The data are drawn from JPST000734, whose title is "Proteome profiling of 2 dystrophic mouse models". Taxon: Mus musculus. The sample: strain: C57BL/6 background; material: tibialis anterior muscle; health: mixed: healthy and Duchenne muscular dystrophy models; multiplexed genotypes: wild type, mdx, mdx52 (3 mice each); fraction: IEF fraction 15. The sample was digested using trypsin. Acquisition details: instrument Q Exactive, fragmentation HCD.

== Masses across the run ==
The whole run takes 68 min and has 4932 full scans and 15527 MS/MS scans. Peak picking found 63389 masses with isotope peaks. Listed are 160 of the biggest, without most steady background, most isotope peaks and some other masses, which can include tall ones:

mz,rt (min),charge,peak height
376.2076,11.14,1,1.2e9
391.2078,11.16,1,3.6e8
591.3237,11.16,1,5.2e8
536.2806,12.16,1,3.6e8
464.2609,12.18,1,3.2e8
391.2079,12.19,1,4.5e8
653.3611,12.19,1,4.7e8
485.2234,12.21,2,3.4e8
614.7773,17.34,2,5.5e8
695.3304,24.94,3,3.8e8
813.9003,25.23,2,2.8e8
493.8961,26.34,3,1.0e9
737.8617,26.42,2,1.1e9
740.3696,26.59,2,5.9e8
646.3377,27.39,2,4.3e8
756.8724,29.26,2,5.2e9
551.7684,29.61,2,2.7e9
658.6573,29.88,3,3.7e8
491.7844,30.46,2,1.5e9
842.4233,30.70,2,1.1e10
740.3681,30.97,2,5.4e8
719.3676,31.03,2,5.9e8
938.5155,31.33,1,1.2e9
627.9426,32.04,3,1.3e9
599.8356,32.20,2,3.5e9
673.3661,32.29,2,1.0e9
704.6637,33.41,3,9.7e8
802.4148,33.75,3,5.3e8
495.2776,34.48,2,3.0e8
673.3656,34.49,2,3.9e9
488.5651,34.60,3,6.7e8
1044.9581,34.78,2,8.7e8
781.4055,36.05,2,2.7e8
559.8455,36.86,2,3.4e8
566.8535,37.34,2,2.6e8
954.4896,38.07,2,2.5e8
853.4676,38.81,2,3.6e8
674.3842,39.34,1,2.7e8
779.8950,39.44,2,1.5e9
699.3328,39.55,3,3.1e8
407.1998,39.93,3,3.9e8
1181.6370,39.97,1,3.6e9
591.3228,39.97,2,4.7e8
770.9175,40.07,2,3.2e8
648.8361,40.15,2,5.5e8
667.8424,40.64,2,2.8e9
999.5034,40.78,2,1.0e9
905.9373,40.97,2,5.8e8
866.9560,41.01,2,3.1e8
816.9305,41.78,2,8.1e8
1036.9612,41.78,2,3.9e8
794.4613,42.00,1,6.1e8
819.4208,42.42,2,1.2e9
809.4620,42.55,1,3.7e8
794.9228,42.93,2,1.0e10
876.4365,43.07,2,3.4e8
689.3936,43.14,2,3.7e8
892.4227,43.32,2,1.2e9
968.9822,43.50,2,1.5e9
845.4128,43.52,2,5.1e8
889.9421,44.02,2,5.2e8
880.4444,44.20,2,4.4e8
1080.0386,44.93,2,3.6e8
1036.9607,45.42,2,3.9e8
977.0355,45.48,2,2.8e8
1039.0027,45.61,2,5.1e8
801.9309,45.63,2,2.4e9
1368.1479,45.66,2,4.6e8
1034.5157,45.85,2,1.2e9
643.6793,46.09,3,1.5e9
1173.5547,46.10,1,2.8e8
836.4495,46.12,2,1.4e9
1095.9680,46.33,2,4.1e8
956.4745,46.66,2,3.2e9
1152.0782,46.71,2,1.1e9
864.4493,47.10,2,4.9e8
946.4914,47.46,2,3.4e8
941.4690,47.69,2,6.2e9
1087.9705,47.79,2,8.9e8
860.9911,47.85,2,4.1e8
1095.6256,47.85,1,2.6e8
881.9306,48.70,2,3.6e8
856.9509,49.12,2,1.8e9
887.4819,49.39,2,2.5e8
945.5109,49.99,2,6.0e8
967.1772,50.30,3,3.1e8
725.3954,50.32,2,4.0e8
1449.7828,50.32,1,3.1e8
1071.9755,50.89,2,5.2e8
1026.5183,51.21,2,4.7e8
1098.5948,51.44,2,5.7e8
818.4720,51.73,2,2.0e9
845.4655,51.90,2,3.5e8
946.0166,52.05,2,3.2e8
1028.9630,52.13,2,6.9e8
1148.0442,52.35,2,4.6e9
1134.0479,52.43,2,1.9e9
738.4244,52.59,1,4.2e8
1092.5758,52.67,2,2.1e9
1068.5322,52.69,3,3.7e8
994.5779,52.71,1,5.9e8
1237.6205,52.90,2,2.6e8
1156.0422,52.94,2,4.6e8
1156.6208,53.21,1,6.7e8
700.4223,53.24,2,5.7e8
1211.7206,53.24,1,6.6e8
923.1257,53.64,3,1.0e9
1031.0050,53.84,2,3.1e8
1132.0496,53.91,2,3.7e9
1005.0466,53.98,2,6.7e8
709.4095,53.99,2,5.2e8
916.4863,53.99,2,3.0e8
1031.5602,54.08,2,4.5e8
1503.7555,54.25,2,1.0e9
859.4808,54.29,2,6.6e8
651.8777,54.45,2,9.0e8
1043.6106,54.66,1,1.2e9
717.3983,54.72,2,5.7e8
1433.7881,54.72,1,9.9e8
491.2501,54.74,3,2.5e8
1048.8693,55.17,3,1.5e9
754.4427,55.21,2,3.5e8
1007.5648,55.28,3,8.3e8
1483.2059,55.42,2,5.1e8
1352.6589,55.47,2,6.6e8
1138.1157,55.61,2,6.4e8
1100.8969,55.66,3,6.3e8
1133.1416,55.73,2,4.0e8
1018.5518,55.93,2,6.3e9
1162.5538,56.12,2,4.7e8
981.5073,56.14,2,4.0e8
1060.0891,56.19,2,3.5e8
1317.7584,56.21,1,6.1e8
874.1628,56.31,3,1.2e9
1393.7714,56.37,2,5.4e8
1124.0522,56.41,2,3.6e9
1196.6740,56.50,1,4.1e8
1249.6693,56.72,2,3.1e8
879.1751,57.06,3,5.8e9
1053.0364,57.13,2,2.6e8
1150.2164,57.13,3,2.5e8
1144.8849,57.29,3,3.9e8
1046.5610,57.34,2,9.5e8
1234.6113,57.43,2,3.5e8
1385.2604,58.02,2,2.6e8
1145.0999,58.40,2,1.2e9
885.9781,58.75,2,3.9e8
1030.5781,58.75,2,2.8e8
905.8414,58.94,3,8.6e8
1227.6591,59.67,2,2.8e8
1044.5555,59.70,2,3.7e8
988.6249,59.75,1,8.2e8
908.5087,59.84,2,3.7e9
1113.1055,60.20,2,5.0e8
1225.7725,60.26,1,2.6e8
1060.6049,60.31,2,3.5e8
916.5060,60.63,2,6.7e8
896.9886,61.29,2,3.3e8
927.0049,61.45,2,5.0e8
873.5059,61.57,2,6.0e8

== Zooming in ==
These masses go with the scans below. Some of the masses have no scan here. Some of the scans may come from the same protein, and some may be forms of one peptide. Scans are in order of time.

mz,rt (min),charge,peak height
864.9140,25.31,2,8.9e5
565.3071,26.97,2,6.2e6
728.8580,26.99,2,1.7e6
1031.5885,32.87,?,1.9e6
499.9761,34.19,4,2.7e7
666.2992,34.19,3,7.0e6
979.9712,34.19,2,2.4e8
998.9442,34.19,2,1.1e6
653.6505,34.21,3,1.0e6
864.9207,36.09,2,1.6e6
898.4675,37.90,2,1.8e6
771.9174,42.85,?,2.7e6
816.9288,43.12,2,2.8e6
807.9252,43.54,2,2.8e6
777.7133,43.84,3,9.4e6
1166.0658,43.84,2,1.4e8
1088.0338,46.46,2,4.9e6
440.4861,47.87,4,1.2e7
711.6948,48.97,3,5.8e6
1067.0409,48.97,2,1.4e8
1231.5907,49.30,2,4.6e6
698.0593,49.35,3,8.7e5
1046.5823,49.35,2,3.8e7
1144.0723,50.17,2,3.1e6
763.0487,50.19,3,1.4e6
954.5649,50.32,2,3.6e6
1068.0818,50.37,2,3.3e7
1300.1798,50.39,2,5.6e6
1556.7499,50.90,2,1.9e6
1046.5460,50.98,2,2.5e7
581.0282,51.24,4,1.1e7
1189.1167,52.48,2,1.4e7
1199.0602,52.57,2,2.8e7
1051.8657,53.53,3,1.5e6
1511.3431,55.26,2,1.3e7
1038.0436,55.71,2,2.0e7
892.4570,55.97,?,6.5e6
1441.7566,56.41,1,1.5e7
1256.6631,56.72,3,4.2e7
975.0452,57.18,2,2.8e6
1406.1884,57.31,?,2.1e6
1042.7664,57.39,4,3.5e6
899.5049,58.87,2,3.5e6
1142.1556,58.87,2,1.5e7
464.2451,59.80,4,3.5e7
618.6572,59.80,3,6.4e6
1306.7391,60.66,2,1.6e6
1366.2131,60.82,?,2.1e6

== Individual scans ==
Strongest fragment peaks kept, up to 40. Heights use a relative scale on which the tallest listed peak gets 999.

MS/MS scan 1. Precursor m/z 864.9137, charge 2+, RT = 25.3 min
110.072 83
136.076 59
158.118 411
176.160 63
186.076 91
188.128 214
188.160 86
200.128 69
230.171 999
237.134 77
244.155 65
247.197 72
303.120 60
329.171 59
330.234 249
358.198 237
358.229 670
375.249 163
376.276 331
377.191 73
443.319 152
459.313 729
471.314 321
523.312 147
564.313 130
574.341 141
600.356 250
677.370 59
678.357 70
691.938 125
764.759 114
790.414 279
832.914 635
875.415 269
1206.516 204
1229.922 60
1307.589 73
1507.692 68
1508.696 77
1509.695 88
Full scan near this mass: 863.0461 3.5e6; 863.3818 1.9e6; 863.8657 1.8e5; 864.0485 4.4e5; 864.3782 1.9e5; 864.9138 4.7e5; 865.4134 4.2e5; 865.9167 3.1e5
Suggested sequence: (tmt)-QIEC(cam)DSEDM(ox)K(tmt) (high, 99%)
Identified fragments:
230.171 → intact tag
459.313 → y2-CH4SO
358.229 → b1
832.914 → precursor-CH4SO^2+
376.276 → y1
471.314 → b2
790.414 → y5-CH4SO
875.415 → b5
600.356 → b3
330.234 → a1
1206.516 → b8
443.319 → a2
523.312 → y2
574.341 → y3-CH4SO

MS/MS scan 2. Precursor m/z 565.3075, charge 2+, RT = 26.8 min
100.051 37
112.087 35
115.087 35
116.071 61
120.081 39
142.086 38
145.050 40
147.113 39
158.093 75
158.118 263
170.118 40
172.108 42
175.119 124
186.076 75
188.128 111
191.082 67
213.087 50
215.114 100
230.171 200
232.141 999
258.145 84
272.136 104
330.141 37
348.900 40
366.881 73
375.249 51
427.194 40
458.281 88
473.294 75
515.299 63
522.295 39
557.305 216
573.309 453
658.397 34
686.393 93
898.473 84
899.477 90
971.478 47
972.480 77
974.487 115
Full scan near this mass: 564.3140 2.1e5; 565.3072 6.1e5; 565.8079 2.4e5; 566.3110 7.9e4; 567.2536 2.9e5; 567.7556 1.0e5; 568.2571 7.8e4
Suggested sequence: (tmt)-K(succ)DLPDGR (fairly high, 90%)
Identified fragments:
232.141 → y2
573.309 → b2
557.305 → y5
230.171 → intact tag
175.119 → y1
215.114 → y2-NH3
686.393 → b3
899.477 → b5 isotope
458.281 → b1
898.473 → b5
158.093 → y1-NH3
213.087 → internal PD
427.194 → y4-NH3
330.141 → y3-NH3
112.087 → R-NH3 immonium
658.397 → a3

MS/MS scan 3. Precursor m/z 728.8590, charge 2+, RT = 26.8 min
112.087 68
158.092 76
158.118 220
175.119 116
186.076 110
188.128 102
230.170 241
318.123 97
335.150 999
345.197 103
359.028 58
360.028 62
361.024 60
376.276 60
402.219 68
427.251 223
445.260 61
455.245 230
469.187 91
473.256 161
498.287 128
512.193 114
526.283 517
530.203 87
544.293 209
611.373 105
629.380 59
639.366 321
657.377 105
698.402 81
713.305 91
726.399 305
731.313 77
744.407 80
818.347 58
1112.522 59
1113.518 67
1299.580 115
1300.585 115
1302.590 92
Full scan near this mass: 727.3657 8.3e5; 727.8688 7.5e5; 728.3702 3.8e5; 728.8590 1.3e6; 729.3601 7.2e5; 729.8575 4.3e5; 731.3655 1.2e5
Suggested sequence: (tmt)-DGAALSPSPD(-h2o)C(cam)R (low, 50%); or (tmt)-DGAALSPS(-h2o)PDC(cam)R (very low, 15%); or (tmt)-DGAALS(-h2o)PSPDC(cam)R (very low, 5%); or something else (very low, 30%)
Positional isomers that this scan does not fully resolve.
Identified fragments (top candidate):
335.150 → y2
526.283 → b4-H2O
639.366 → b5-H2O
726.399 → b6-H2O
230.170 → intact tag
455.245 → b3-H2O
544.293 → b4
473.256 → b3
175.119 → y1
512.193 → y4-NH3
657.377 → b5
345.197 → b1
318.123 → y2-NH3
713.305 → y6
744.407 → b6
158.092 → y1-NH3
402.219 → b2
112.087 → R-NH3 immonium
1113.518 → y11 isotope
445.260 → a3
1112.522 → y11
629.380 → a5

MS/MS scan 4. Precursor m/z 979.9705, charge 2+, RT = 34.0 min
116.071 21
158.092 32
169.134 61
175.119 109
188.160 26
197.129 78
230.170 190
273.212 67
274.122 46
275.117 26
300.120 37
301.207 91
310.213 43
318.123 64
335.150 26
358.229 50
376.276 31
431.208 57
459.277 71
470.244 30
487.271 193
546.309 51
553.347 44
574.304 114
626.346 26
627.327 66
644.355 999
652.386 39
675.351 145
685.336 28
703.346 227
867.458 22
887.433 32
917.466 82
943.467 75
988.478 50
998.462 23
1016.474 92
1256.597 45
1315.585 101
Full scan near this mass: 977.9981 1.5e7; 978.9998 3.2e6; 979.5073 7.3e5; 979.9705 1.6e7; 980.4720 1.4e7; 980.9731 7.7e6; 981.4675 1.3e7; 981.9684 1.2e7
Suggested sequence: (tmt)-AGESEPSEPSDPVLC(cam)R (high, 99%)
Identified fragments:
644.355 → y5
703.346 → b5
487.271 → b3
230.170 → intact tag
675.351 → a5
574.304 → b4
175.119 → y1
1315.585 → b11
1016.474 → b8
301.207 → b1
197.129 → internal PV
943.467 → y8
459.277 → a3
273.212 → a1
627.327 → y5-NH3
318.123 → y2-NH3
169.134 → internal PV-CO
431.208 → y3-NH3
546.309 → a4
988.478 → a8
358.229 → b2
274.122 → internal LC(cam)
1256.597 → y11
310.213 → internal PVL
300.120 → internal PSD
887.433 → b7
158.092 → y1-NH3
470.244 → internal PVLC(cam)
685.336 → b5-H2O
335.150 → y2
998.462 → b8-H2O

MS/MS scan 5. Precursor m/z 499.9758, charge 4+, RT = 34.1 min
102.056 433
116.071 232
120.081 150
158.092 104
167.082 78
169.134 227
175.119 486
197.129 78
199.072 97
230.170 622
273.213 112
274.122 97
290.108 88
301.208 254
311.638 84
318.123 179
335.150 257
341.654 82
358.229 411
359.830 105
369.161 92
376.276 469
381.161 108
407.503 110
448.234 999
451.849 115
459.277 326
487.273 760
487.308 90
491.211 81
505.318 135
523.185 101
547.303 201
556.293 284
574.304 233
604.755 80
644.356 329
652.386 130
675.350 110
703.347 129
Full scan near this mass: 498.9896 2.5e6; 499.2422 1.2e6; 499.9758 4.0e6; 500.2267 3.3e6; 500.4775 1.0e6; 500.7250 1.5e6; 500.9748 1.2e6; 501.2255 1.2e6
Relative to scan 4, this peptide measures about 37.95 Da heavier. Recurring here: that scan's b1, b2, b3, b4, b5, y1, y2 and y5.
Suggested sequence: (tmt)-AGESEPSEPSDPVLC(cam)R with a calcium ion in place of two protons (+37.947 Da); the site is not settled (fairly high, 90%)
Identified fragments:
448.234 → y3
487.273 → b3
230.170 → intact tag
175.119 → y1
102.056 → E immonium
358.229 → b2
644.356 → y5
459.277 → a3
556.293 → b4-H2O
335.150 → y2
301.208 → b1
574.304 → b4
169.134 → internal PV-CO
547.303 → y4
318.123 → y2-NH3
703.347 → b5
273.213 → a1
675.350 → a5
158.092 → y1-NH3
274.122 → internal LC(cam)
491.211 → y8^2+
197.129 → internal PV

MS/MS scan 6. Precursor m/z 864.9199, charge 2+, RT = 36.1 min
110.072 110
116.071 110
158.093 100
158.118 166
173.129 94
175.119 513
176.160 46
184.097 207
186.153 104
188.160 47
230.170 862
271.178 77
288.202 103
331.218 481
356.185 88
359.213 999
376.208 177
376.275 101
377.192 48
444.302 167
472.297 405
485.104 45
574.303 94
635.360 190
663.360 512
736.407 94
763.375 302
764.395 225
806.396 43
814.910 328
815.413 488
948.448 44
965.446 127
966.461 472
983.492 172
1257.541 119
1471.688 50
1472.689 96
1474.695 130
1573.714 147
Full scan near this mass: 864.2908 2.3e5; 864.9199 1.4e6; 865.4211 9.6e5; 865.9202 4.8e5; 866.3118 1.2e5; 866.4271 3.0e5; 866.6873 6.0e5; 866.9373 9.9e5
Suggested sequence: (tmt)-EIYESDK(succ)C(cam)SIR (fairly high, 85%); or something else (very low, 15%)
Identified fragments:
359.213 → b1
230.170 → intact tag
175.119 → y1
331.218 → a1
966.461 → b6
472.297 → b2
763.375 → y5
764.395 → b4
635.360 → b3
444.302 → a2
1257.541 → y9
288.202 → y2
158.093 → y1-NH3
736.407 → a4
271.178 → y2-NH3
948.448 → b6-H2O

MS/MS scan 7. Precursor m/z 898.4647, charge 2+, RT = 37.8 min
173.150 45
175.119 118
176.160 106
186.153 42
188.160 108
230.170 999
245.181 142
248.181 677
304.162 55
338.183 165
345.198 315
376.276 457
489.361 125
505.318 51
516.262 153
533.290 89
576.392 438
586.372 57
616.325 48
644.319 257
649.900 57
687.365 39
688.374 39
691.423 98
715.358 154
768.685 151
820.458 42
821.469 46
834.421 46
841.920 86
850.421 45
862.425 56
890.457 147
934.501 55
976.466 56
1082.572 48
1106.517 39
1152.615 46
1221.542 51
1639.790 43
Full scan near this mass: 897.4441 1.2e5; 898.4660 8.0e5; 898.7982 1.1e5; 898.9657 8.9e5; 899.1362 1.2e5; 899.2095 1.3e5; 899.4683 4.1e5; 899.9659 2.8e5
Suggested sequence: (tmt)-N(deam)GNQAFNEDSLK(tmt) (high, 99%)
Identified fragments:
230.170 → intact tag
376.276 → y1
576.392 → y3
345.198 → b1
644.319 → b4
715.358 → b5
516.262 → b3
489.361 → y2
691.423 → y4
862.425 → b6
976.466 → b7
934.501 → y6
616.325 → a4
1152.615 → y8
820.458 → y5
687.365 → a5

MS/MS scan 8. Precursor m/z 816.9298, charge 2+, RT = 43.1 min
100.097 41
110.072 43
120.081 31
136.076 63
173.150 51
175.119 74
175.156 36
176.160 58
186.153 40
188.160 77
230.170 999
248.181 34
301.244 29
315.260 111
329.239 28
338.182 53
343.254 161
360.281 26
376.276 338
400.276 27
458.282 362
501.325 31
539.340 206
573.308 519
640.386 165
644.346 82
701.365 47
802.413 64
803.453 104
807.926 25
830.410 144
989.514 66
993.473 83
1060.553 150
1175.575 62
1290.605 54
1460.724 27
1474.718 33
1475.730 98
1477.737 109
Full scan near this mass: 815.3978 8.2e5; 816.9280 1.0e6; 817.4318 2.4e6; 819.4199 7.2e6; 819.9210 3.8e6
Suggested sequence: (tmt)-LDDAGEYTYK(tmt) (high, 99%)
Identified fragments:
230.170 → intact tag
573.308 → b3
458.282 → b2
376.276 → y1
539.340 → y2
640.386 → y3
343.254 → b1
1060.553 → y7
830.410 → b6
315.260 → a1
803.453 → y4
993.473 → b7
644.346 → b4
989.514 → y6
802.413 → a6
136.076 → Y immonium
1175.575 → y8
1290.605 → y9
701.365 → b5
807.926 → precursor-H2O^2+

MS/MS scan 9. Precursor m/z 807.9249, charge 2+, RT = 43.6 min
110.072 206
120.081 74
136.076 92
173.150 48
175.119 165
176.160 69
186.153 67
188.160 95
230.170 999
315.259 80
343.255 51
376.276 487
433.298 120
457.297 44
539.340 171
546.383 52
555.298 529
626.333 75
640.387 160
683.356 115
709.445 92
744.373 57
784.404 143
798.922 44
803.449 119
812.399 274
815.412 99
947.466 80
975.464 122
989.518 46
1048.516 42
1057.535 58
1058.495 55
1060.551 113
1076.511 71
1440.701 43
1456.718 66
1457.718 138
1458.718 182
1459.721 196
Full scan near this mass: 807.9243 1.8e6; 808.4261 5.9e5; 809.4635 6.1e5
Suggested sequence: (tmt)-LD(-h2o)DAGEYTYK(tmt) (low, 45%); or (tmt)-LDD(-h2o)AGEYTYK(tmt) (low, 45%)
Positional isomers that this scan does not fully resolve.
Identified fragments (top candidate):
230.170 → intact tag
555.298 → b3
376.276 → y1
812.399 → b6
539.340 → y2
640.387 → y3
784.404 → a6
975.464 → b7
803.449 → y4
683.356 → b5
1060.551 → y7
136.076 → Y immonium
315.259 → a1
947.466 → a7
626.333 → b4
1076.511 → b8
1058.495 → b8-H2O
343.255 → b1
989.518 → y6
798.922 → precursor-H2O^2+
1048.516 → a8

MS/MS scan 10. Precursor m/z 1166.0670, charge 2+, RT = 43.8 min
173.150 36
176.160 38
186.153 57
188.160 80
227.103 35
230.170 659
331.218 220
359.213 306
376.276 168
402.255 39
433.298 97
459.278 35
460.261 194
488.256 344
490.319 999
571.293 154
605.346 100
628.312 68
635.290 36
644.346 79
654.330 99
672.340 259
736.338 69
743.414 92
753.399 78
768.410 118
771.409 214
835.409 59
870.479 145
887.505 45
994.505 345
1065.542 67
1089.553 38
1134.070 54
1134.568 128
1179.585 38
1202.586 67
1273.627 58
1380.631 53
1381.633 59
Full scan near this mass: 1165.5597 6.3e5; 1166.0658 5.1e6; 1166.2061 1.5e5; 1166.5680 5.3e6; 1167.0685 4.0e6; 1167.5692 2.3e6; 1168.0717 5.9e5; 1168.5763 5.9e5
Suggested sequence: (tmt)-EEM(ox)TVVW(diox)NAPEYDGGK(tmt) (fairly high, 90%)
Identified fragments:
490.319 → y3
230.170 → intact tag
994.505 → y7
488.256 → b2
359.213 → b1
672.340 → b4-CH4SO
331.218 → a1
771.409 → b5-CH4SO
460.261 → a2
376.276 → y1
571.293 → b3-CH4SO
870.479 → b6-CH4SO
1134.568 → precursor-CH4SO^2+ isotope
768.410 → y5
605.346 → y4
433.298 → y2
736.338 → b4
1065.542 → y8
1202.586 → b8-CH4SO
835.409 → b5
1381.633 → y10-NH3 isotope
1273.627 → b9-CH4SO
1134.070 → precursor-CH4SO^2+
1380.631 → y10-NH3
1179.585 → y9
635.290 → b3
227.103 → internal PE

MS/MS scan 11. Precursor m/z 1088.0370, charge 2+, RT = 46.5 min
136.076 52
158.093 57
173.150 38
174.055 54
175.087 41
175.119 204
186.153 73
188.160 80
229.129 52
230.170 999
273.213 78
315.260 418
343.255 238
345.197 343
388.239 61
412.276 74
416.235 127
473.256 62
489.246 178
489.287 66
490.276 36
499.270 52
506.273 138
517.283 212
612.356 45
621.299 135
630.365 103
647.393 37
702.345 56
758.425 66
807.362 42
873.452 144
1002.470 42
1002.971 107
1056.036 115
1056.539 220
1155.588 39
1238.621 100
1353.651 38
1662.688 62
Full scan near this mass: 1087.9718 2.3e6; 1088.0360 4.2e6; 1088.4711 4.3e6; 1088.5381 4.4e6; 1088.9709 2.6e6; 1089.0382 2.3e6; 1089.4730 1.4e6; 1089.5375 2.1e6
Suggested sequence: (tmt)-DATLQDM(ox)GTYVVM(diox)VGAAR (very low, 30%); or something else (medium, 70%)
Identified fragments:
230.170 → intact tag
345.197 → b1
1056.539 → precursor-CH4SO^2+ isotope
517.283 → b3
175.119 → y1
873.452 → b6
416.235 → b2
1056.036 → precursor-CH4SO^2+
630.365 → b4
1238.621 → y12-CH4SO
489.287 → a3
758.425 → b5
388.239 → a2
158.093 → y1-NH3
499.270 → b3-H2O
136.076 → Y immonium
229.129 → y2-NH3
612.356 → b4-H2O
1002.470 → b7-H2O
1155.588 → y11
1353.651 → y13-CH4SO

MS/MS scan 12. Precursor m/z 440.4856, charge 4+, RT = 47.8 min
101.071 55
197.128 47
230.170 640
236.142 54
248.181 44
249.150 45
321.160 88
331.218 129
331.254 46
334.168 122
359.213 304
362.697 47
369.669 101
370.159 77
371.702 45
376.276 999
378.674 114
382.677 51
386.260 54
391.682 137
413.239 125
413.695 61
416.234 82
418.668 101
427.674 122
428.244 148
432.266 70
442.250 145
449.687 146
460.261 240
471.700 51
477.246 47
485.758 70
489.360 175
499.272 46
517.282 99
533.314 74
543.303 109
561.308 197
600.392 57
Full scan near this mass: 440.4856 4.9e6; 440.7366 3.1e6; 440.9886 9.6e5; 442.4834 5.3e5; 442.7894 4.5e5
Suggested sequence: unassigned

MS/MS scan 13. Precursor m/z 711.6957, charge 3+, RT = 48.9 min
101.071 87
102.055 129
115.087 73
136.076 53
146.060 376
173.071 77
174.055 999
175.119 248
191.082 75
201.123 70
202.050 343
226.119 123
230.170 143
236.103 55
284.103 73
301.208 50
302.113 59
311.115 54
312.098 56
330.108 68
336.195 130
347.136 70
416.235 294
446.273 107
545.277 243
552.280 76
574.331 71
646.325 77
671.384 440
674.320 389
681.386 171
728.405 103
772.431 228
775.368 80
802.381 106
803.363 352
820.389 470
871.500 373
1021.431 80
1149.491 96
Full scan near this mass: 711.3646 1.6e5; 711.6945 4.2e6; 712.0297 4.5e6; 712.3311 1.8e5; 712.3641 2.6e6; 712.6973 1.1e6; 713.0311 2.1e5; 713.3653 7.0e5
Suggested sequence: (tmt)-ADEEEW(diox)QIVTPQTGLR (fairly high, 90%)
Identified fragments:
671.384 → y6
674.320 → b4
871.500 → y8
803.363 → b5
416.235 → b2
175.119 → y1
545.277 → b3
772.431 → y7
230.170 → intact tag
336.195 → y6^2+
102.055 → E immonium
226.119 → internal PQ
446.273 → y4
1149.491 → b7
101.071 → Q immonium
775.368 → a5
1021.431 → b6
646.325 → a4
574.331 → y5
201.123 → internal VT
347.136 → internal W(diox)Q
301.208 → b1

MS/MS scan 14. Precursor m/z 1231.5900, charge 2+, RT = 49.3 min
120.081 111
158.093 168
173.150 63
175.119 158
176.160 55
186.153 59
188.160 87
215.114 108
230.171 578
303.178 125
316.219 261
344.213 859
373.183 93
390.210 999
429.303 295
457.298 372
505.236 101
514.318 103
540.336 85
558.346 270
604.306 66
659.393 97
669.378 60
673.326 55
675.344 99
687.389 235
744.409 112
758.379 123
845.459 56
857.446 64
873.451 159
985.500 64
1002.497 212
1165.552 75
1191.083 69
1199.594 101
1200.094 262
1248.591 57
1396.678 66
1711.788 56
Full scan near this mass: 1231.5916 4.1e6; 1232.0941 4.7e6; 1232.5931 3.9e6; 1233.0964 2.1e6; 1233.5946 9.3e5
Suggested sequence: (tmt)-NLTEGEEYTFQVM(ox)AVN(deam)SAGR (high, 99%)
Identified fragments:
390.210 → y4
344.213 → b1
230.171 → intact tag
457.298 → b2
429.303 → a2
558.346 → b3
1200.094 → precursor-CH4SO^2+ isotope
316.219 → a1
687.389 → b4
1002.497 → b7
158.093 → y1-NH3
873.451 → b6
175.119 → y1
303.178 → y3
758.379 → y8-CH4SO
744.409 → b5
120.081 → F immonium
215.114 → y2-NH3
505.236 → y5
1199.594 → precursor-CH4SO^2+
675.344 → y7
659.393 → a4
373.183 → y4-NH3
540.336 → b3-H2O
1165.552 → b8
604.306 → y6
1396.678 → y13-CH4SO
857.446 → y9-CH4SO
985.500 → y10-CH4SO
669.378 → b4-H2O
1248.591 → b9-H2O
845.459 → a6
1711.788 → y16-CH4SO

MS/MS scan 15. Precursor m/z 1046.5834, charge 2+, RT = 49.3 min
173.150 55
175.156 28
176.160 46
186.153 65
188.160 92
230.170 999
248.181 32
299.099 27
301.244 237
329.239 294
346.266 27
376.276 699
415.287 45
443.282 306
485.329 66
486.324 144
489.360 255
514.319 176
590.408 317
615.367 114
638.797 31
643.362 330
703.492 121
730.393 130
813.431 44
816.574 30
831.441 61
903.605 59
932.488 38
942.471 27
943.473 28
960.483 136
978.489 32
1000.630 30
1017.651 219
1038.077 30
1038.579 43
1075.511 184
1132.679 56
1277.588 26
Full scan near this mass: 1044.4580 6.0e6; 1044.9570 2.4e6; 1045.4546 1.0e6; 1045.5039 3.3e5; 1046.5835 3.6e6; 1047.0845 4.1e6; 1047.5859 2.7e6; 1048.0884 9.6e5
Suggested sequence: (tmt)-VNAESTEN(deam)NSLLTIK(tmt) (high, 99%)
Identified fragments:
230.170 → intact tag
376.276 → y1
643.362 → b4
590.408 → y3
443.282 → b2
329.239 → b1
489.360 → y2
301.244 → a1
1017.651 → y7
1075.511 → b8
514.319 → b3
486.324 → a3
960.483 → b7
730.393 → b5
703.492 → y4
615.367 → a4
831.441 → b6
903.605 → y6
1132.679 → y8
415.287 → a2
813.431 → b6-H2O
1038.579 → precursor-NH3^2+ isotope
932.488 → a7
1000.630 → y7-NH3
1038.077 → precursor-NH3^2+
816.574 → y5
943.473 → b7-H2O isotope
942.471 → b7-H2O

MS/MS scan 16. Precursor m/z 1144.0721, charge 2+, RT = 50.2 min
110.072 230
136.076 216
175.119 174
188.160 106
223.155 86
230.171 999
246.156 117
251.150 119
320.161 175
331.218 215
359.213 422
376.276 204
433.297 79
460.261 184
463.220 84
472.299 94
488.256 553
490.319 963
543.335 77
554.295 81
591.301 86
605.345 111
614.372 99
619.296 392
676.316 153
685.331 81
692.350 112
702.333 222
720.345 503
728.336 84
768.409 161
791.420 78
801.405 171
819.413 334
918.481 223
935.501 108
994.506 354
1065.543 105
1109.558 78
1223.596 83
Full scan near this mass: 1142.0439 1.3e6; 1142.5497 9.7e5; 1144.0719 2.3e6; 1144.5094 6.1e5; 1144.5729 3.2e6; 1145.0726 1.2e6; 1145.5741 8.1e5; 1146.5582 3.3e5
Against scan 10, the neutral mass is about 43.99 Da lighter. The peaks in common include scan 10's b2, y1, y2, y3, y4, y5, y7 and y8.
Suggested sequence: (tmt)-EEMTVVW(kyn)NAPEYDGGK(tmt) (fairly high, 90%)
Identified fragments:
230.171 → intact tag
490.319 → y3
488.256 → b2
720.345 → b4
359.213 → b1
619.296 → b3
994.506 → y7
819.413 → b5
918.481 → b6
702.333 → b4-H2O
136.076 → Y immonium
331.218 → a1
376.276 → y1
460.261 → a2
801.405 → b5-H2O
768.409 → y5
692.350 → a4
605.345 → y4
1065.543 → y8
591.301 → a3
685.331 → y10^2+
433.297 → y2
791.420 → a5

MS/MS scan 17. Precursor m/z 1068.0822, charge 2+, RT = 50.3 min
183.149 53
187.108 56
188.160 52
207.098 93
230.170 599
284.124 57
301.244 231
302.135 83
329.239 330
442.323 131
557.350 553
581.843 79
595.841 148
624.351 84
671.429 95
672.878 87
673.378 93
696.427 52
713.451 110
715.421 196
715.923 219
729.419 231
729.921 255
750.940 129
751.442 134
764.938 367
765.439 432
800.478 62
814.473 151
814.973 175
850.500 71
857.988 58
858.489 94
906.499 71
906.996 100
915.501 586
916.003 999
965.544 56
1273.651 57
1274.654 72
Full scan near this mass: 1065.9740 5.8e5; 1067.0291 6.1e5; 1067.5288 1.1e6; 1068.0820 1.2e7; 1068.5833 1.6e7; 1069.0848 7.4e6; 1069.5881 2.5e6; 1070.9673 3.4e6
Suggested sequence: (tmt)-VLDRPGPPEGPLAVSDVTS (high, 99%)
Identified fragments:
916.003 → b16^2+ isotope
230.170 → intact tag
915.501 → b16^2+
557.350 → b3
765.439 → b13^2+ isotope
764.938 → b13^2+
329.239 → b1
729.921 → b12^2+ isotope
301.244 → a1
729.419 → b12^2+
814.973 → b14^2+ isotope
814.473 → b14^2+
595.841 → b9^2+
442.323 → b2
713.451 → b4
906.996 → b16-NH3^2+
858.489 → b15^2+ isotope
207.098 → y2
673.378 → b11^2+ isotope
672.878 → b11^2+
624.351 → b10^2+
302.135 → internal VSD
906.499 → b16-H2O^2+
850.500 → b6-NH3
857.988 → b15^2+
284.124 → internal PEG
187.108 → internal VS
696.427 → b4-NH3

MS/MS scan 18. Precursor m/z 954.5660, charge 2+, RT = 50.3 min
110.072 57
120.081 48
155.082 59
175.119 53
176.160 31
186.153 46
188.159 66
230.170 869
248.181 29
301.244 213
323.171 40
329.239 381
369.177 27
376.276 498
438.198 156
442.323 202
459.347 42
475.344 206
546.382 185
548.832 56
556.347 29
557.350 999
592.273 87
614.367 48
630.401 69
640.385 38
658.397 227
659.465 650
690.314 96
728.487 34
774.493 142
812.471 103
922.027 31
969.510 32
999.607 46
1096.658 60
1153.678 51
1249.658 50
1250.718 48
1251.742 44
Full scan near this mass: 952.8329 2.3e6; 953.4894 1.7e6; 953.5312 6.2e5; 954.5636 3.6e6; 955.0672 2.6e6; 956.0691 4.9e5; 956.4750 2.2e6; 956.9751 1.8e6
Suggested sequence: (tmt)-VLDTPGPPQN(deam)LAVK(tmt) (high, 99%)
Identified fragments:
557.350 → b3
230.170 → intact tag
659.465 → y4
376.276 → y1
329.239 → b1
658.397 → b4
301.244 → a1
475.344 → y2
442.323 → b2
546.382 → y3
438.198 → internal PPQN(deam)
774.493 → y5
812.471 → b6
592.273 → internal PGPPQN(deam)
630.401 → a4
1096.658 → y8
155.082 → internal PG
548.832 → y8^2+
1153.678 → y9
1249.658 → b10
999.607 → y7
323.171 → internal PPQ
640.385 → b4-H2O

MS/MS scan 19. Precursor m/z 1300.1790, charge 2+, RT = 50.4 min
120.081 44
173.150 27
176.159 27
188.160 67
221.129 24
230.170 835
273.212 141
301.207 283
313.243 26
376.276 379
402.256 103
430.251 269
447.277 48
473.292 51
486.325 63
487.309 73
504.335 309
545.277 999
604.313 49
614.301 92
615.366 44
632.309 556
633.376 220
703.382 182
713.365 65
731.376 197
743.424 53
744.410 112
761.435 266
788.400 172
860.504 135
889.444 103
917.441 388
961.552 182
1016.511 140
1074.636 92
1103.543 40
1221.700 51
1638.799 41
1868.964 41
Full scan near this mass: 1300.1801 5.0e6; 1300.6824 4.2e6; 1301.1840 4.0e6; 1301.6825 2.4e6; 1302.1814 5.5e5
Suggested sequence: (tmt)-AEN(deam)SVGEVSSSTFLTVQEQK(tmt) (high, 99%)
Identified fragments:
545.277 → b3
230.170 → intact tag
632.309 → b4
917.441 → b7
376.276 → y1
504.335 → y2
301.207 → b1
430.251 → b2
761.435 → y4
633.376 → y3
731.376 → b5
961.552 → y6
703.382 → a5
788.400 → b6
273.212 → a1
1016.511 → b8
860.504 → y5
744.410 → y4-NH3
402.256 → a2
889.444 → a7
614.301 → b4-H2O
1074.636 → y7
487.309 → y2-NH3
713.365 → b5-H2O
486.325 → y2-H2O
743.424 → y4-H2O
1221.700 → y8
604.313 → a4
120.081 → F immonium
615.366 → y3-H2O
1638.799 → b14
1103.543 → b9

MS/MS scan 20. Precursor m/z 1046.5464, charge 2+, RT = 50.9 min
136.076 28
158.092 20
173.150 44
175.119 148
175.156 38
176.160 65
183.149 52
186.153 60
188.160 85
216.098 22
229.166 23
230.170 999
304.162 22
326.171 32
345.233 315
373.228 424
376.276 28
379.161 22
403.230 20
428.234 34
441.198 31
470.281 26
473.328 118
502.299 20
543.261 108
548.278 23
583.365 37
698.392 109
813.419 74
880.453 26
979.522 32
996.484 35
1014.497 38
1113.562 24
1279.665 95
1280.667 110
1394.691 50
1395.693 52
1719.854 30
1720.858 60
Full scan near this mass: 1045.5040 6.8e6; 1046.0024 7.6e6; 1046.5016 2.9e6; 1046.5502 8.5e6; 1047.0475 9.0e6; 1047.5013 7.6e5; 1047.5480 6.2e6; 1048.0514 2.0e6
Suggested sequence: (tmt)-E(me)PLDDGGSVVTNYVVER (fairly high, 90%)
Identified fragments:
230.170 → intact tag
373.228 → b1
345.233 → a1
175.119 → y1
1280.667 → y12 isotope
698.392 → b4
1279.665 → y12
813.419 → b5
1720.858 → y16 isotope
1395.693 → y13 isotope
1394.691 → y13
1014.497 → b8
583.365 → b3
996.484 → b8-H2O
326.171 → internal PLD
979.522 → y8
441.198 → internal PLDD
1719.854 → y16
136.076 → Y immonium
880.453 → y7
470.281 → b2
1113.562 → b9
379.161 → internal TNY
304.162 → y2
216.098 → internal TN
502.299 → y4
158.092 → y1-NH3
403.230 → y3

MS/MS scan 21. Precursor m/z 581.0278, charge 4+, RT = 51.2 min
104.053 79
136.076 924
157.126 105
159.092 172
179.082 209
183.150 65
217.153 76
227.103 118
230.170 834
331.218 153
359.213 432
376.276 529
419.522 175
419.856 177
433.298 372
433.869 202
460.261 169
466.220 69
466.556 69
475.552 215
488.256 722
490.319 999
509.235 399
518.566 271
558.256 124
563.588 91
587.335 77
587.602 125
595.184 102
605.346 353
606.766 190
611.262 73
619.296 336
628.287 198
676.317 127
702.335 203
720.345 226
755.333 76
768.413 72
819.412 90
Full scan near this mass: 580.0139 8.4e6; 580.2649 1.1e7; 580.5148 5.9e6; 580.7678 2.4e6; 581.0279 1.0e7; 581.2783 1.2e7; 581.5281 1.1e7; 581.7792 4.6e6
Relative to scan 16, the neutral mass is about 33.95 Da heavier. Shared peaks include that scan's b3, b4, b5, y1, y2, y3, y4 and y5.
Suggested sequence: (tmt)-EEMTVVWNAPEYDGGK(tmt) + a calcium ion in place of two protons (+37.947 Da) (site open) (fairly high, 90%)
Identified fragments:
490.319 → y3
136.076 → Y immonium
230.170 → intact tag
488.256 → b2
376.276 → y1
359.213 → b1
433.298 → y2
605.346 → y4
619.296 → b3
720.345 → b4
702.335 → b4-H2O
159.092 → W immonium
460.261 → a2
331.218 → a1
819.412 → b5
104.053 → M immonium
587.335 → y4-H2O
217.153 → y2^2+
768.413 → y5

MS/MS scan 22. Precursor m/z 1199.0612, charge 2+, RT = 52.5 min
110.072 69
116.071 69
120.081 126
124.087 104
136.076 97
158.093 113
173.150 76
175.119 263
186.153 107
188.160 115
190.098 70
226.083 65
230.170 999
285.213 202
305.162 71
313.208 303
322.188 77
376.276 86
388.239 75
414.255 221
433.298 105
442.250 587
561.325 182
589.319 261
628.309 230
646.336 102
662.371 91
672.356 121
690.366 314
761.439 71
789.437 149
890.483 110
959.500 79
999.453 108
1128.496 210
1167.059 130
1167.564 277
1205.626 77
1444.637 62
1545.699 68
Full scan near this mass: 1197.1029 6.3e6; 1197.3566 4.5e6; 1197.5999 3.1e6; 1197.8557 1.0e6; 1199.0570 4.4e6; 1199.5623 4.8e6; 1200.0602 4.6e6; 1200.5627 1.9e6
Suggested sequence: (tmt)-M(ox)EFTVTSLDENQEYE(me)FR (low, 40%); or something else (low, 60%)
Identified fragments:
230.170 → intact tag
442.250 → b2-CH4SO
690.366 → b4-CH4SO
1167.564 → precursor-CH4SO^2+ isotope
175.119 → y1
589.319 → b3-CH4SO
628.309 → y4
1128.496 → y8
789.437 → b5-CH4SO
1167.059 → precursor-CH4SO^2+
120.081 → F immonium
158.093 → y1-NH3
890.483 → b6-CH4SO
999.453 → y7
136.076 → Y immonium
322.188 → y2
1205.626 → b9-CH4SO
305.162 → y2-NH3

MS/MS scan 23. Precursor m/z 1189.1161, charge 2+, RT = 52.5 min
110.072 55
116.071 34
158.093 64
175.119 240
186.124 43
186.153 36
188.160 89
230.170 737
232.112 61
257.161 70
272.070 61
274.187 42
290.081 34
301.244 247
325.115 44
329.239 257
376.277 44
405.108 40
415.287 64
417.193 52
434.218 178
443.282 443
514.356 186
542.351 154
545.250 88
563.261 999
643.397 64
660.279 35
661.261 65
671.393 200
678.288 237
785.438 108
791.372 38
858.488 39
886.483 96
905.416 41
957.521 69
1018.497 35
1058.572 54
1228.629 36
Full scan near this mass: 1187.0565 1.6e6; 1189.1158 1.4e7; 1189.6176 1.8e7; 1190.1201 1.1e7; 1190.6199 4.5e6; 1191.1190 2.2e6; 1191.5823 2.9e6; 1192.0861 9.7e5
Suggested sequence: (tmt)-VNVENTATSTILNIN(deam)EC(cam)VR (high, 99%)
Identified fragments:
563.261 → y4
230.170 → intact tag
443.282 → b2
329.239 → b1
301.244 → a1
175.119 → y1
678.288 → y5
671.393 → b4
514.356 → a3
434.218 → y3
542.351 → b3
785.438 → b5
886.483 → b6
545.250 → y4-H2O
257.161 → y2-NH3
957.521 → b7
661.261 → y5-NH3
158.093 → y1-NH3
415.287 → a2
643.397 → a4
272.070 → internal EC(cam)-H2O
1058.572 → b8
417.193 → y3-NH3
274.187 → y2
905.416 → y7
405.108 → internal N(deam)EC(cam)
858.488 → a6
791.372 → y6
1228.629 → b10-H2O
660.279 → y5-H2O
1018.497 → y8
290.081 → internal EC(cam)

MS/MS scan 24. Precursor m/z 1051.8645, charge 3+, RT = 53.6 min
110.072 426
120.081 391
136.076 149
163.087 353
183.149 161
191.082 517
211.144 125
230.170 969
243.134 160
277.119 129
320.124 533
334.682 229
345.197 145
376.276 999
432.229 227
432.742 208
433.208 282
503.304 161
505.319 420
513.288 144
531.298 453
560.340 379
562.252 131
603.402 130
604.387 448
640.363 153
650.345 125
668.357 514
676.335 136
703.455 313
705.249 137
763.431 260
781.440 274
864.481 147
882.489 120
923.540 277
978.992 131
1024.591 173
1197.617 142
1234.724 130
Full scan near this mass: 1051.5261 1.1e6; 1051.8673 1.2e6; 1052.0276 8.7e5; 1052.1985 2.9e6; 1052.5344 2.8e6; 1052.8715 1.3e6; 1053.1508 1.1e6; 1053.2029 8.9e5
Suggested sequence: no peptide assigned

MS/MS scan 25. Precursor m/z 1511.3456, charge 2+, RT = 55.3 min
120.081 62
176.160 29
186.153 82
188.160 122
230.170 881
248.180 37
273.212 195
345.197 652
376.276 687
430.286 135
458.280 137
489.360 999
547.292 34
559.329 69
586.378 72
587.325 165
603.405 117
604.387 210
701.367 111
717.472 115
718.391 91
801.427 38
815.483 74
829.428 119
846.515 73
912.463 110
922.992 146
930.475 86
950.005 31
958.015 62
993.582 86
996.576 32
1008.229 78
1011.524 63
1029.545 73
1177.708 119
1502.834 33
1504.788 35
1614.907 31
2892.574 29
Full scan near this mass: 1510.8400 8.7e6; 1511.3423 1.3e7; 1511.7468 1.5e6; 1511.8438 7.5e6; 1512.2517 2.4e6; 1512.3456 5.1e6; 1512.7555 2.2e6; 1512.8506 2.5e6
Suggested sequence: (tmt)-DIENQTVLK(tmt)DNDAIFEIDIK(tmt) as its M+1 isotope (high, 99%)
Identified fragments:
489.360 → y2
230.170 → intact tag
376.276 → y1
345.197 → b1
604.387 → y3
587.325 → b3
458.280 → b2
430.286 → a2
1177.708 → y8
829.428 → b5
717.472 → y4
701.367 → b4
912.463 → b6-H2O
930.475 → b6
993.582 → y6
1029.545 → b7
846.515 → y5
586.378 → y3-H2O
559.329 → a3
1011.524 → b7-H2O
958.015 → b13^2+
120.081 → F immonium
801.427 → a5
1504.788 → y11-NH3
996.576 → y13^2+
1614.907 → b10

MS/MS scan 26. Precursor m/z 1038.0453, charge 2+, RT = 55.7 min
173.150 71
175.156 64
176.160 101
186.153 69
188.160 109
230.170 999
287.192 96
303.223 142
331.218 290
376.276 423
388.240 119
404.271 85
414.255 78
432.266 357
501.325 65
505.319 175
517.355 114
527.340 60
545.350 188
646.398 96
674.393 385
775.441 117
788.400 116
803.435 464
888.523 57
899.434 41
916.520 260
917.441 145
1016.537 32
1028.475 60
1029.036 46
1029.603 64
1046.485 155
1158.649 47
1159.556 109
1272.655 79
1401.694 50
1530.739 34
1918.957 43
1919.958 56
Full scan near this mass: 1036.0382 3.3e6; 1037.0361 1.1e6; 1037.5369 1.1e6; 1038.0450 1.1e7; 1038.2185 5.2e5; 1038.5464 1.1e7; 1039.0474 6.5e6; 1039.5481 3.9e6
Suggested sequence: (tmt)-TTLEELLEED(-h2o)GEEK(tmt) (medium, 75%); or (tmt)-TTLEELLEEDGE(-h2o)EK(tmt) (very low, 10%); or something else (very low, 15%)
Positional isomers that this scan does not fully resolve.
Identified fragments (top candidate):
230.170 → intact tag
803.435 → b5
376.276 → y1
674.393 → b4
432.266 → b2
331.218 → b1
916.520 → b6
545.350 → b3
505.319 → y2
1046.485 → y7
917.441 → y6
303.223 → a1
775.441 → a5
788.400 → y5
517.355 → a3
646.398 → a4
404.271 → a2
1272.655 → y9
414.255 → b2-H2O
1029.603 → b7
527.340 → b3-H2O
1028.475 → y7-H2O
888.523 → a6
1401.694 → y10
1158.649 → b8
1029.036 → precursor-H2O^2+
899.434 → y6-H2O
1530.739 → y11

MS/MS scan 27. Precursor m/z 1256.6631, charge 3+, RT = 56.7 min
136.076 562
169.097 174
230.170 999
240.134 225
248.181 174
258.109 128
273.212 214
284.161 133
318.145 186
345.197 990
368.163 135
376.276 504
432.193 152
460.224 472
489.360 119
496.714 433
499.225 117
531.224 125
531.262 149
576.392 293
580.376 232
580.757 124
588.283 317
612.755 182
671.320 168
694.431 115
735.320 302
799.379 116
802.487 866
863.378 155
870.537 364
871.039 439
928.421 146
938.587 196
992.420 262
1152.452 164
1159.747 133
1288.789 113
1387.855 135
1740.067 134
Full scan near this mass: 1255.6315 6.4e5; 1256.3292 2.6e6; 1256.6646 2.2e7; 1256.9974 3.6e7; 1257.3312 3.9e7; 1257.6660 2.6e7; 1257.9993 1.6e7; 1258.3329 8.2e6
Suggested sequence: (tmt)-N(deam)DAGM(ox)QEC(cam)YATLSVLEPAAIVEK(tmt)PESIK(tmt) (high, 99%)
Identified fragments:
230.170 → intact tag
345.197 → b1
802.487 → y5
136.076 → Y immonium
376.276 → y1
460.224 → b2
871.039 → y12^2+ isotope
870.537 → y12^2+
588.283 → b4
735.320 → b5
576.392 → y3
992.420 → b7
580.376 → y6^2+
240.134 → internal PAA
169.097 → internal PA
671.320 → b5-CH4SO
1152.452 → b8
863.378 → b6
531.262 → b3
928.421 → b7-CH4SO
1387.855 → y8
1740.067 → y12
1159.747 → y6
258.109 → internal QE
489.360 → y2
799.379 → b6-CH4SO
694.431 → y8^2+
1288.789 → y7

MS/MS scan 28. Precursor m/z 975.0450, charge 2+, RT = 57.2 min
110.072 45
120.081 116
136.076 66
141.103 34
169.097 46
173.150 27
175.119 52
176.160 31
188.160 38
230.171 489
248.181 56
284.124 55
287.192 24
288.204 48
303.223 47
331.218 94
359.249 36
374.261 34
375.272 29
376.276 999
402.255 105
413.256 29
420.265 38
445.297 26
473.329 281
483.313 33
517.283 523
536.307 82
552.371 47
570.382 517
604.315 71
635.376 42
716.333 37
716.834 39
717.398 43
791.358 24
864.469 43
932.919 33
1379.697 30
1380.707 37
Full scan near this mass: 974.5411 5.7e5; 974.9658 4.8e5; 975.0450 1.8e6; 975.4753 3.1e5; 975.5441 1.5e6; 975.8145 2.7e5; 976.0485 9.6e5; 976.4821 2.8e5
Suggested sequence: (tmt)-TAN(deam)SIFLTWDPPK(tmt) (high, 99%)
Identified fragments:
376.276 → y1
517.283 → b3
570.382 → y3
230.171 → intact tag
473.329 → y2
120.081 → F immonium
402.255 → b2
331.218 → b1
604.315 → b4
552.371 → y3-H2O
303.223 → a1
864.469 → b6
717.398 → b5
1380.707 → b10 isotope
359.249 → y1-NH3
374.261 → a2
1379.697 → b10

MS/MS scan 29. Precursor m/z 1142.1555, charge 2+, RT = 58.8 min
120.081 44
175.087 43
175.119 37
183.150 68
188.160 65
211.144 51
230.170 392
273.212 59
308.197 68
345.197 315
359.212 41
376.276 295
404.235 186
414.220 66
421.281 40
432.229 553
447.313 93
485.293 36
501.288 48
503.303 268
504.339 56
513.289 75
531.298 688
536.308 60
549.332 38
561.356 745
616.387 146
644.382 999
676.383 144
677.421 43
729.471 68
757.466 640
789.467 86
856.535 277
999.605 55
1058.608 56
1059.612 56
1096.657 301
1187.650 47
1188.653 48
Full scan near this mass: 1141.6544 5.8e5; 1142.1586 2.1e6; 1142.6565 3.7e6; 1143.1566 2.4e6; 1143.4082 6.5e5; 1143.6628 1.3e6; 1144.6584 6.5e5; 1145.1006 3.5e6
Suggested sequence: (tmt)-DSVLLVW(ox)EPPIIDGGAK(tmt) (fairly high, 90%)
Identified fragments:
644.382 → b4
561.356 → y4
531.298 → b3
757.466 → b5
432.229 → b2
230.170 → intact tag
345.197 → b1
1096.657 → y9
376.276 → y1
856.535 → b6
503.303 → a3
404.235 → a2
616.387 → a4
676.383 → y5
447.313 → y2
789.467 → y6
513.289 → b3-H2O
183.150 → internal PI-CO
308.197 → internal PPI
729.471 → a5
414.220 → b2-H2O
536.308 → internal PPIID
1059.612 → b7 isotope
1058.608 → b7
504.339 → y3
999.605 → y8
211.144 → internal PI
1188.653 → b8 isotope
1187.650 → b8
421.281 → internal PPII

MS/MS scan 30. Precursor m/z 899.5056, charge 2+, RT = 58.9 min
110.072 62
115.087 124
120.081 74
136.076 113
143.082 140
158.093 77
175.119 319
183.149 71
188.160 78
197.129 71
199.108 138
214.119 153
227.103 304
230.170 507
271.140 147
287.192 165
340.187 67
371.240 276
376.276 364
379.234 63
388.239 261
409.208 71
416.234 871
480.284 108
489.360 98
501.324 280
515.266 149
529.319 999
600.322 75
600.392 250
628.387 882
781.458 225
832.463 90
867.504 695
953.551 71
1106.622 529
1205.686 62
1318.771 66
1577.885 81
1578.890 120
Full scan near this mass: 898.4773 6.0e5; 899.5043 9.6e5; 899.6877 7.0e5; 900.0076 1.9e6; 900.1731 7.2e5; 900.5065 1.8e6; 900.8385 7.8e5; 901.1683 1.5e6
Suggested sequence: (tmt)-GELVPLDTVLD(-h2o)M(ox)LR (very low, 35%); or something else (medium, 65%)
Identified fragments:
529.319 → b3
628.387 → b4
416.234 → b2
867.504 → precursor-CH4SO^2+
1106.622 → y10-CH4SO
230.170 → intact tag
175.119 → y1
501.324 → a3
371.240 → y3-CH4SO
388.239 → a2
600.392 → a4
781.458 → y7-CH4SO
287.192 → b1
158.093 → y1-NH3
953.551 → b7
197.129 → internal VP
1318.771 → y12-CH4SO
1205.686 → y11-CH4SO

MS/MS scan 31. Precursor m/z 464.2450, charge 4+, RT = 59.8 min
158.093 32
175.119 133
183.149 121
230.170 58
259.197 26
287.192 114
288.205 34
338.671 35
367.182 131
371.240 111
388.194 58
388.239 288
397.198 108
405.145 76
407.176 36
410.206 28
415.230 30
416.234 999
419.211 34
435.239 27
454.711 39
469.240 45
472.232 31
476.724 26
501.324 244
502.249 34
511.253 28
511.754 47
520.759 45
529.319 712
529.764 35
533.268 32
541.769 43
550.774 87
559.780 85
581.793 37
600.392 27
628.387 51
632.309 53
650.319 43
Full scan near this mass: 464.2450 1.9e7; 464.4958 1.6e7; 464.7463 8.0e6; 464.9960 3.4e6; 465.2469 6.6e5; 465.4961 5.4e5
Suggested sequence: (tmt)-GELVPLDTVLDM(ox)LR and a calcium ion in place of two protons (+37.947 Da), position not fixed by the fragments (fairly high, 90%)
Identified fragments:
416.234 → b2
529.319 → b3
388.239 → a2
501.324 → a3
175.119 → y1
287.192 → b1
371.240 → y3-CH4SO
230.170 → intact tag
628.387 → b4
288.205 → y2
158.093 → y1-NH3
435.239 → y3
600.392 → a4
259.197 → a1

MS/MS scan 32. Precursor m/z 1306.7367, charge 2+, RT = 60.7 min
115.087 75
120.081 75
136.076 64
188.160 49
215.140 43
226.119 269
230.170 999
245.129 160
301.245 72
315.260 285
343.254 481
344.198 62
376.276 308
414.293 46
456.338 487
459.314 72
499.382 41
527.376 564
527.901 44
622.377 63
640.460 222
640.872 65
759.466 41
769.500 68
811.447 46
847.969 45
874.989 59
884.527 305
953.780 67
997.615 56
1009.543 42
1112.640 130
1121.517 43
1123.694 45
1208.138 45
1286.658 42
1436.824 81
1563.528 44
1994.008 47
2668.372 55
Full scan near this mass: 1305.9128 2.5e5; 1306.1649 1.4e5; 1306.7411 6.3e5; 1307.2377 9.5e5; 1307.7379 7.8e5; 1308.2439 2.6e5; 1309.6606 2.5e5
Suggested sequence: (tmt)-LLAIEDIDPTLVYIQYM(ox)K(tmt) (high, 99%)
Identified fragments:
230.170 → intact tag
527.376 → b3
456.338 → b2
343.254 → b1
376.276 → y1
884.527 → b6
315.260 → a1
640.460 → b4
1112.640 → b8
459.314 → y2-CH4SO
769.500 → b5
136.076 → Y immonium
622.377 → y3-CH4SO
997.615 → b7
215.140 → internal TL
499.382 → a3

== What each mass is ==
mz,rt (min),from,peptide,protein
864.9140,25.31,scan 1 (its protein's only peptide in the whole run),(tmt)-QIEC(cam)DSEDM(ox)K(tmt),Thoc1 (rests on one peptide)
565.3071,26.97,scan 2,(tmt)-K(succ)DLPDGR,Ttn
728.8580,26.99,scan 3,(tmt)-DGAALSPSPD(-h2o)C(cam)R (uncertain),"Ttn, if the peptide is right"
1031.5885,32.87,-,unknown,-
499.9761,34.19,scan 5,(tmt)-AGESEPSEPSDPVLC(cam)R with a calcium ion in place of two protons (+37.947 Da) (unlocalised),Ttn
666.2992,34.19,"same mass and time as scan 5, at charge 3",(tmt)-AGESEPSEPSDPVLC(cam)R + a calcium ion in place of two protons (+37.947 Da) (site open),Ttn
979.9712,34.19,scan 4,(tmt)-AGESEPSEPSDPVLC(cam)R,Ttn
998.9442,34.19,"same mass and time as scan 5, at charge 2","(tmt)-AGESEPSEPSDPVLC(cam)R and a calcium ion in place of two protons (+37.947 Da), position not fixed by the fragments",Ttn
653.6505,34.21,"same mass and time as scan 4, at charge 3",(tmt)-AGESEPSEPSDPVLC(cam)R,Ttn
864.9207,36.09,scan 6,(tmt)-EIYESDK(succ)C(cam)SIR,Ttn
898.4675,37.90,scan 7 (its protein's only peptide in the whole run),(tmt)-N(deam)GNQAFNEDSLK(tmt),Lamtor2 (rests on one peptide)
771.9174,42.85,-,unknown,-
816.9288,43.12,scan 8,(tmt)-LDDAGEYTYK(tmt),Ttn
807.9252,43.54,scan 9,(tmt)-LD(-h2o)DAGEYTYK(tmt) (site uncertain),Ttn
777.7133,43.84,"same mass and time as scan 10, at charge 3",(tmt)-EEM(ox)TVVW(diox)NAPEYDGGK(tmt),Ttn
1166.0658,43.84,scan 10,(tmt)-EEM(ox)TVVW(diox)NAPEYDGGK(tmt),Ttn
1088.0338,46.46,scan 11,(tmt)-DATLQDM(ox)GTYVVM(diox)VGAAR (only a guess),"Ttn, if the peptide is right"
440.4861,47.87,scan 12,unknown,-
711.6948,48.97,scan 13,(tmt)-ADEEEW(diox)QIVTPQTGLR,Ttn
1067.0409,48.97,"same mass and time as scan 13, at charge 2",(tmt)-ADEEEW(diox)QIVTPQTGLR,Ttn
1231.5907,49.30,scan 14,(tmt)-NLTEGEEYTFQVM(ox)AVN(deam)SAGR,Ttn
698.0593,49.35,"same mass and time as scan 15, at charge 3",(tmt)-VNAESTEN(deam)NSLLTIK(tmt),Ttn
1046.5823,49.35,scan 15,(tmt)-VNAESTEN(deam)NSLLTIK(tmt),Ttn
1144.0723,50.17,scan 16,(tmt)-EEMTVVW(kyn)NAPEYDGGK(tmt),Ttn
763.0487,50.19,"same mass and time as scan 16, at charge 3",(tmt)-EEMTVVW(kyn)NAPEYDGGK(tmt),Ttn
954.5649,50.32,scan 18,(tmt)-VLDTPGPPQN(deam)LAVK(tmt),Ttn
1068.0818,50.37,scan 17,(tmt)-VLDRPGPPEGPLAVSDVTS,Ttn
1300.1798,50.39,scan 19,(tmt)-AEN(deam)SVGEVSSSTFLTVQEQK(tmt),Ttn
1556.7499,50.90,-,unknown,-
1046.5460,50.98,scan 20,(tmt)-E(me)PLDDGGSVVTNYVVER,Ttn
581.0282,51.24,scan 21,"(tmt)-EEMTVVWNAPEYDGGK(tmt) and a calcium ion in place of two protons (+37.947 Da), position not fixed by the fragments",Ttn
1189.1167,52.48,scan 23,(tmt)-VNVENTATSTILNIN(deam)EC(cam)VR,Ttn
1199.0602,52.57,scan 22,(tmt)-M(ox)EFTVTSLDENQEYE(me)FR (only a guess),"Ttn, if the peptide is right"
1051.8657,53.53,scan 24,unknown,-
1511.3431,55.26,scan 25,(tmt)-DIENQTVLK(tmt)DNDAIFEIDIK(tmt) as its M+1 isotope,Ttn
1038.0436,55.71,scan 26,(tmt)-TTLEELLEED(-h2o)GEEK(tmt) (site uncertain),Ttn
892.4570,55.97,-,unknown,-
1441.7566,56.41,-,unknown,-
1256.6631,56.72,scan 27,(tmt)-N(deam)DAGM(ox)QEC(cam)YATLSVLEPAAIVEK(tmt)PESIK(tmt),Ttn
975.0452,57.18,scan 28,(tmt)-TAN(deam)SIFLTWDPPK(tmt),Ttn
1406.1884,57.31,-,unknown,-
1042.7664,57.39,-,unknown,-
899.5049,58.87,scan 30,(tmt)-GELVPLDTVLD(-h2o)M(ox)LR (only a guess),"Ak1, if the peptide is right"
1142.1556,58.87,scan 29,(tmt)-DSVLLVW(ox)EPPIIDGGAK(tmt),Ttn
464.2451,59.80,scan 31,"(tmt)-GELVPLDTVLDM(ox)LR plus a calcium ion in place of two protons (+37.947 Da), site not determined",Ak1
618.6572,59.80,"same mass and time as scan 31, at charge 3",(tmt)-GELVPLDTVLDM(ox)LR with a calcium ion in place of two protons (+37.947 Da) (unlocalised),Ak1
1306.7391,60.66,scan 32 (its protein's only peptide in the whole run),(tmt)-LLAIEDIDPTLVYIQYM(ox)K(tmt),Cstf3 (rests on one peptide)
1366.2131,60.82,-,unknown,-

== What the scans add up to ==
- Scans 2, 4, 5, 6, 8, 9, 10, 13, 14, 15, 16, 17, 18, 19, 20, 21, 23, 25, 26, 27, 28 and 29: 18 peptides of Titin (Ttn, A2ASS6). These scans cover residues 1267-1280, 2689-2698, 4383-4393, 8457-8484, 8923-8942, 9549-9568, 15389-15401, 15852-15867, 19121-19137, 20199-20214, 22815-22834, 22901-22919, 23340-23358, 23983-23997, 25750-25765, 25901-25914, 25919-25935 and 26431-26437 of its 35213 residues. Scans 3, 11 and 22 may belong here too.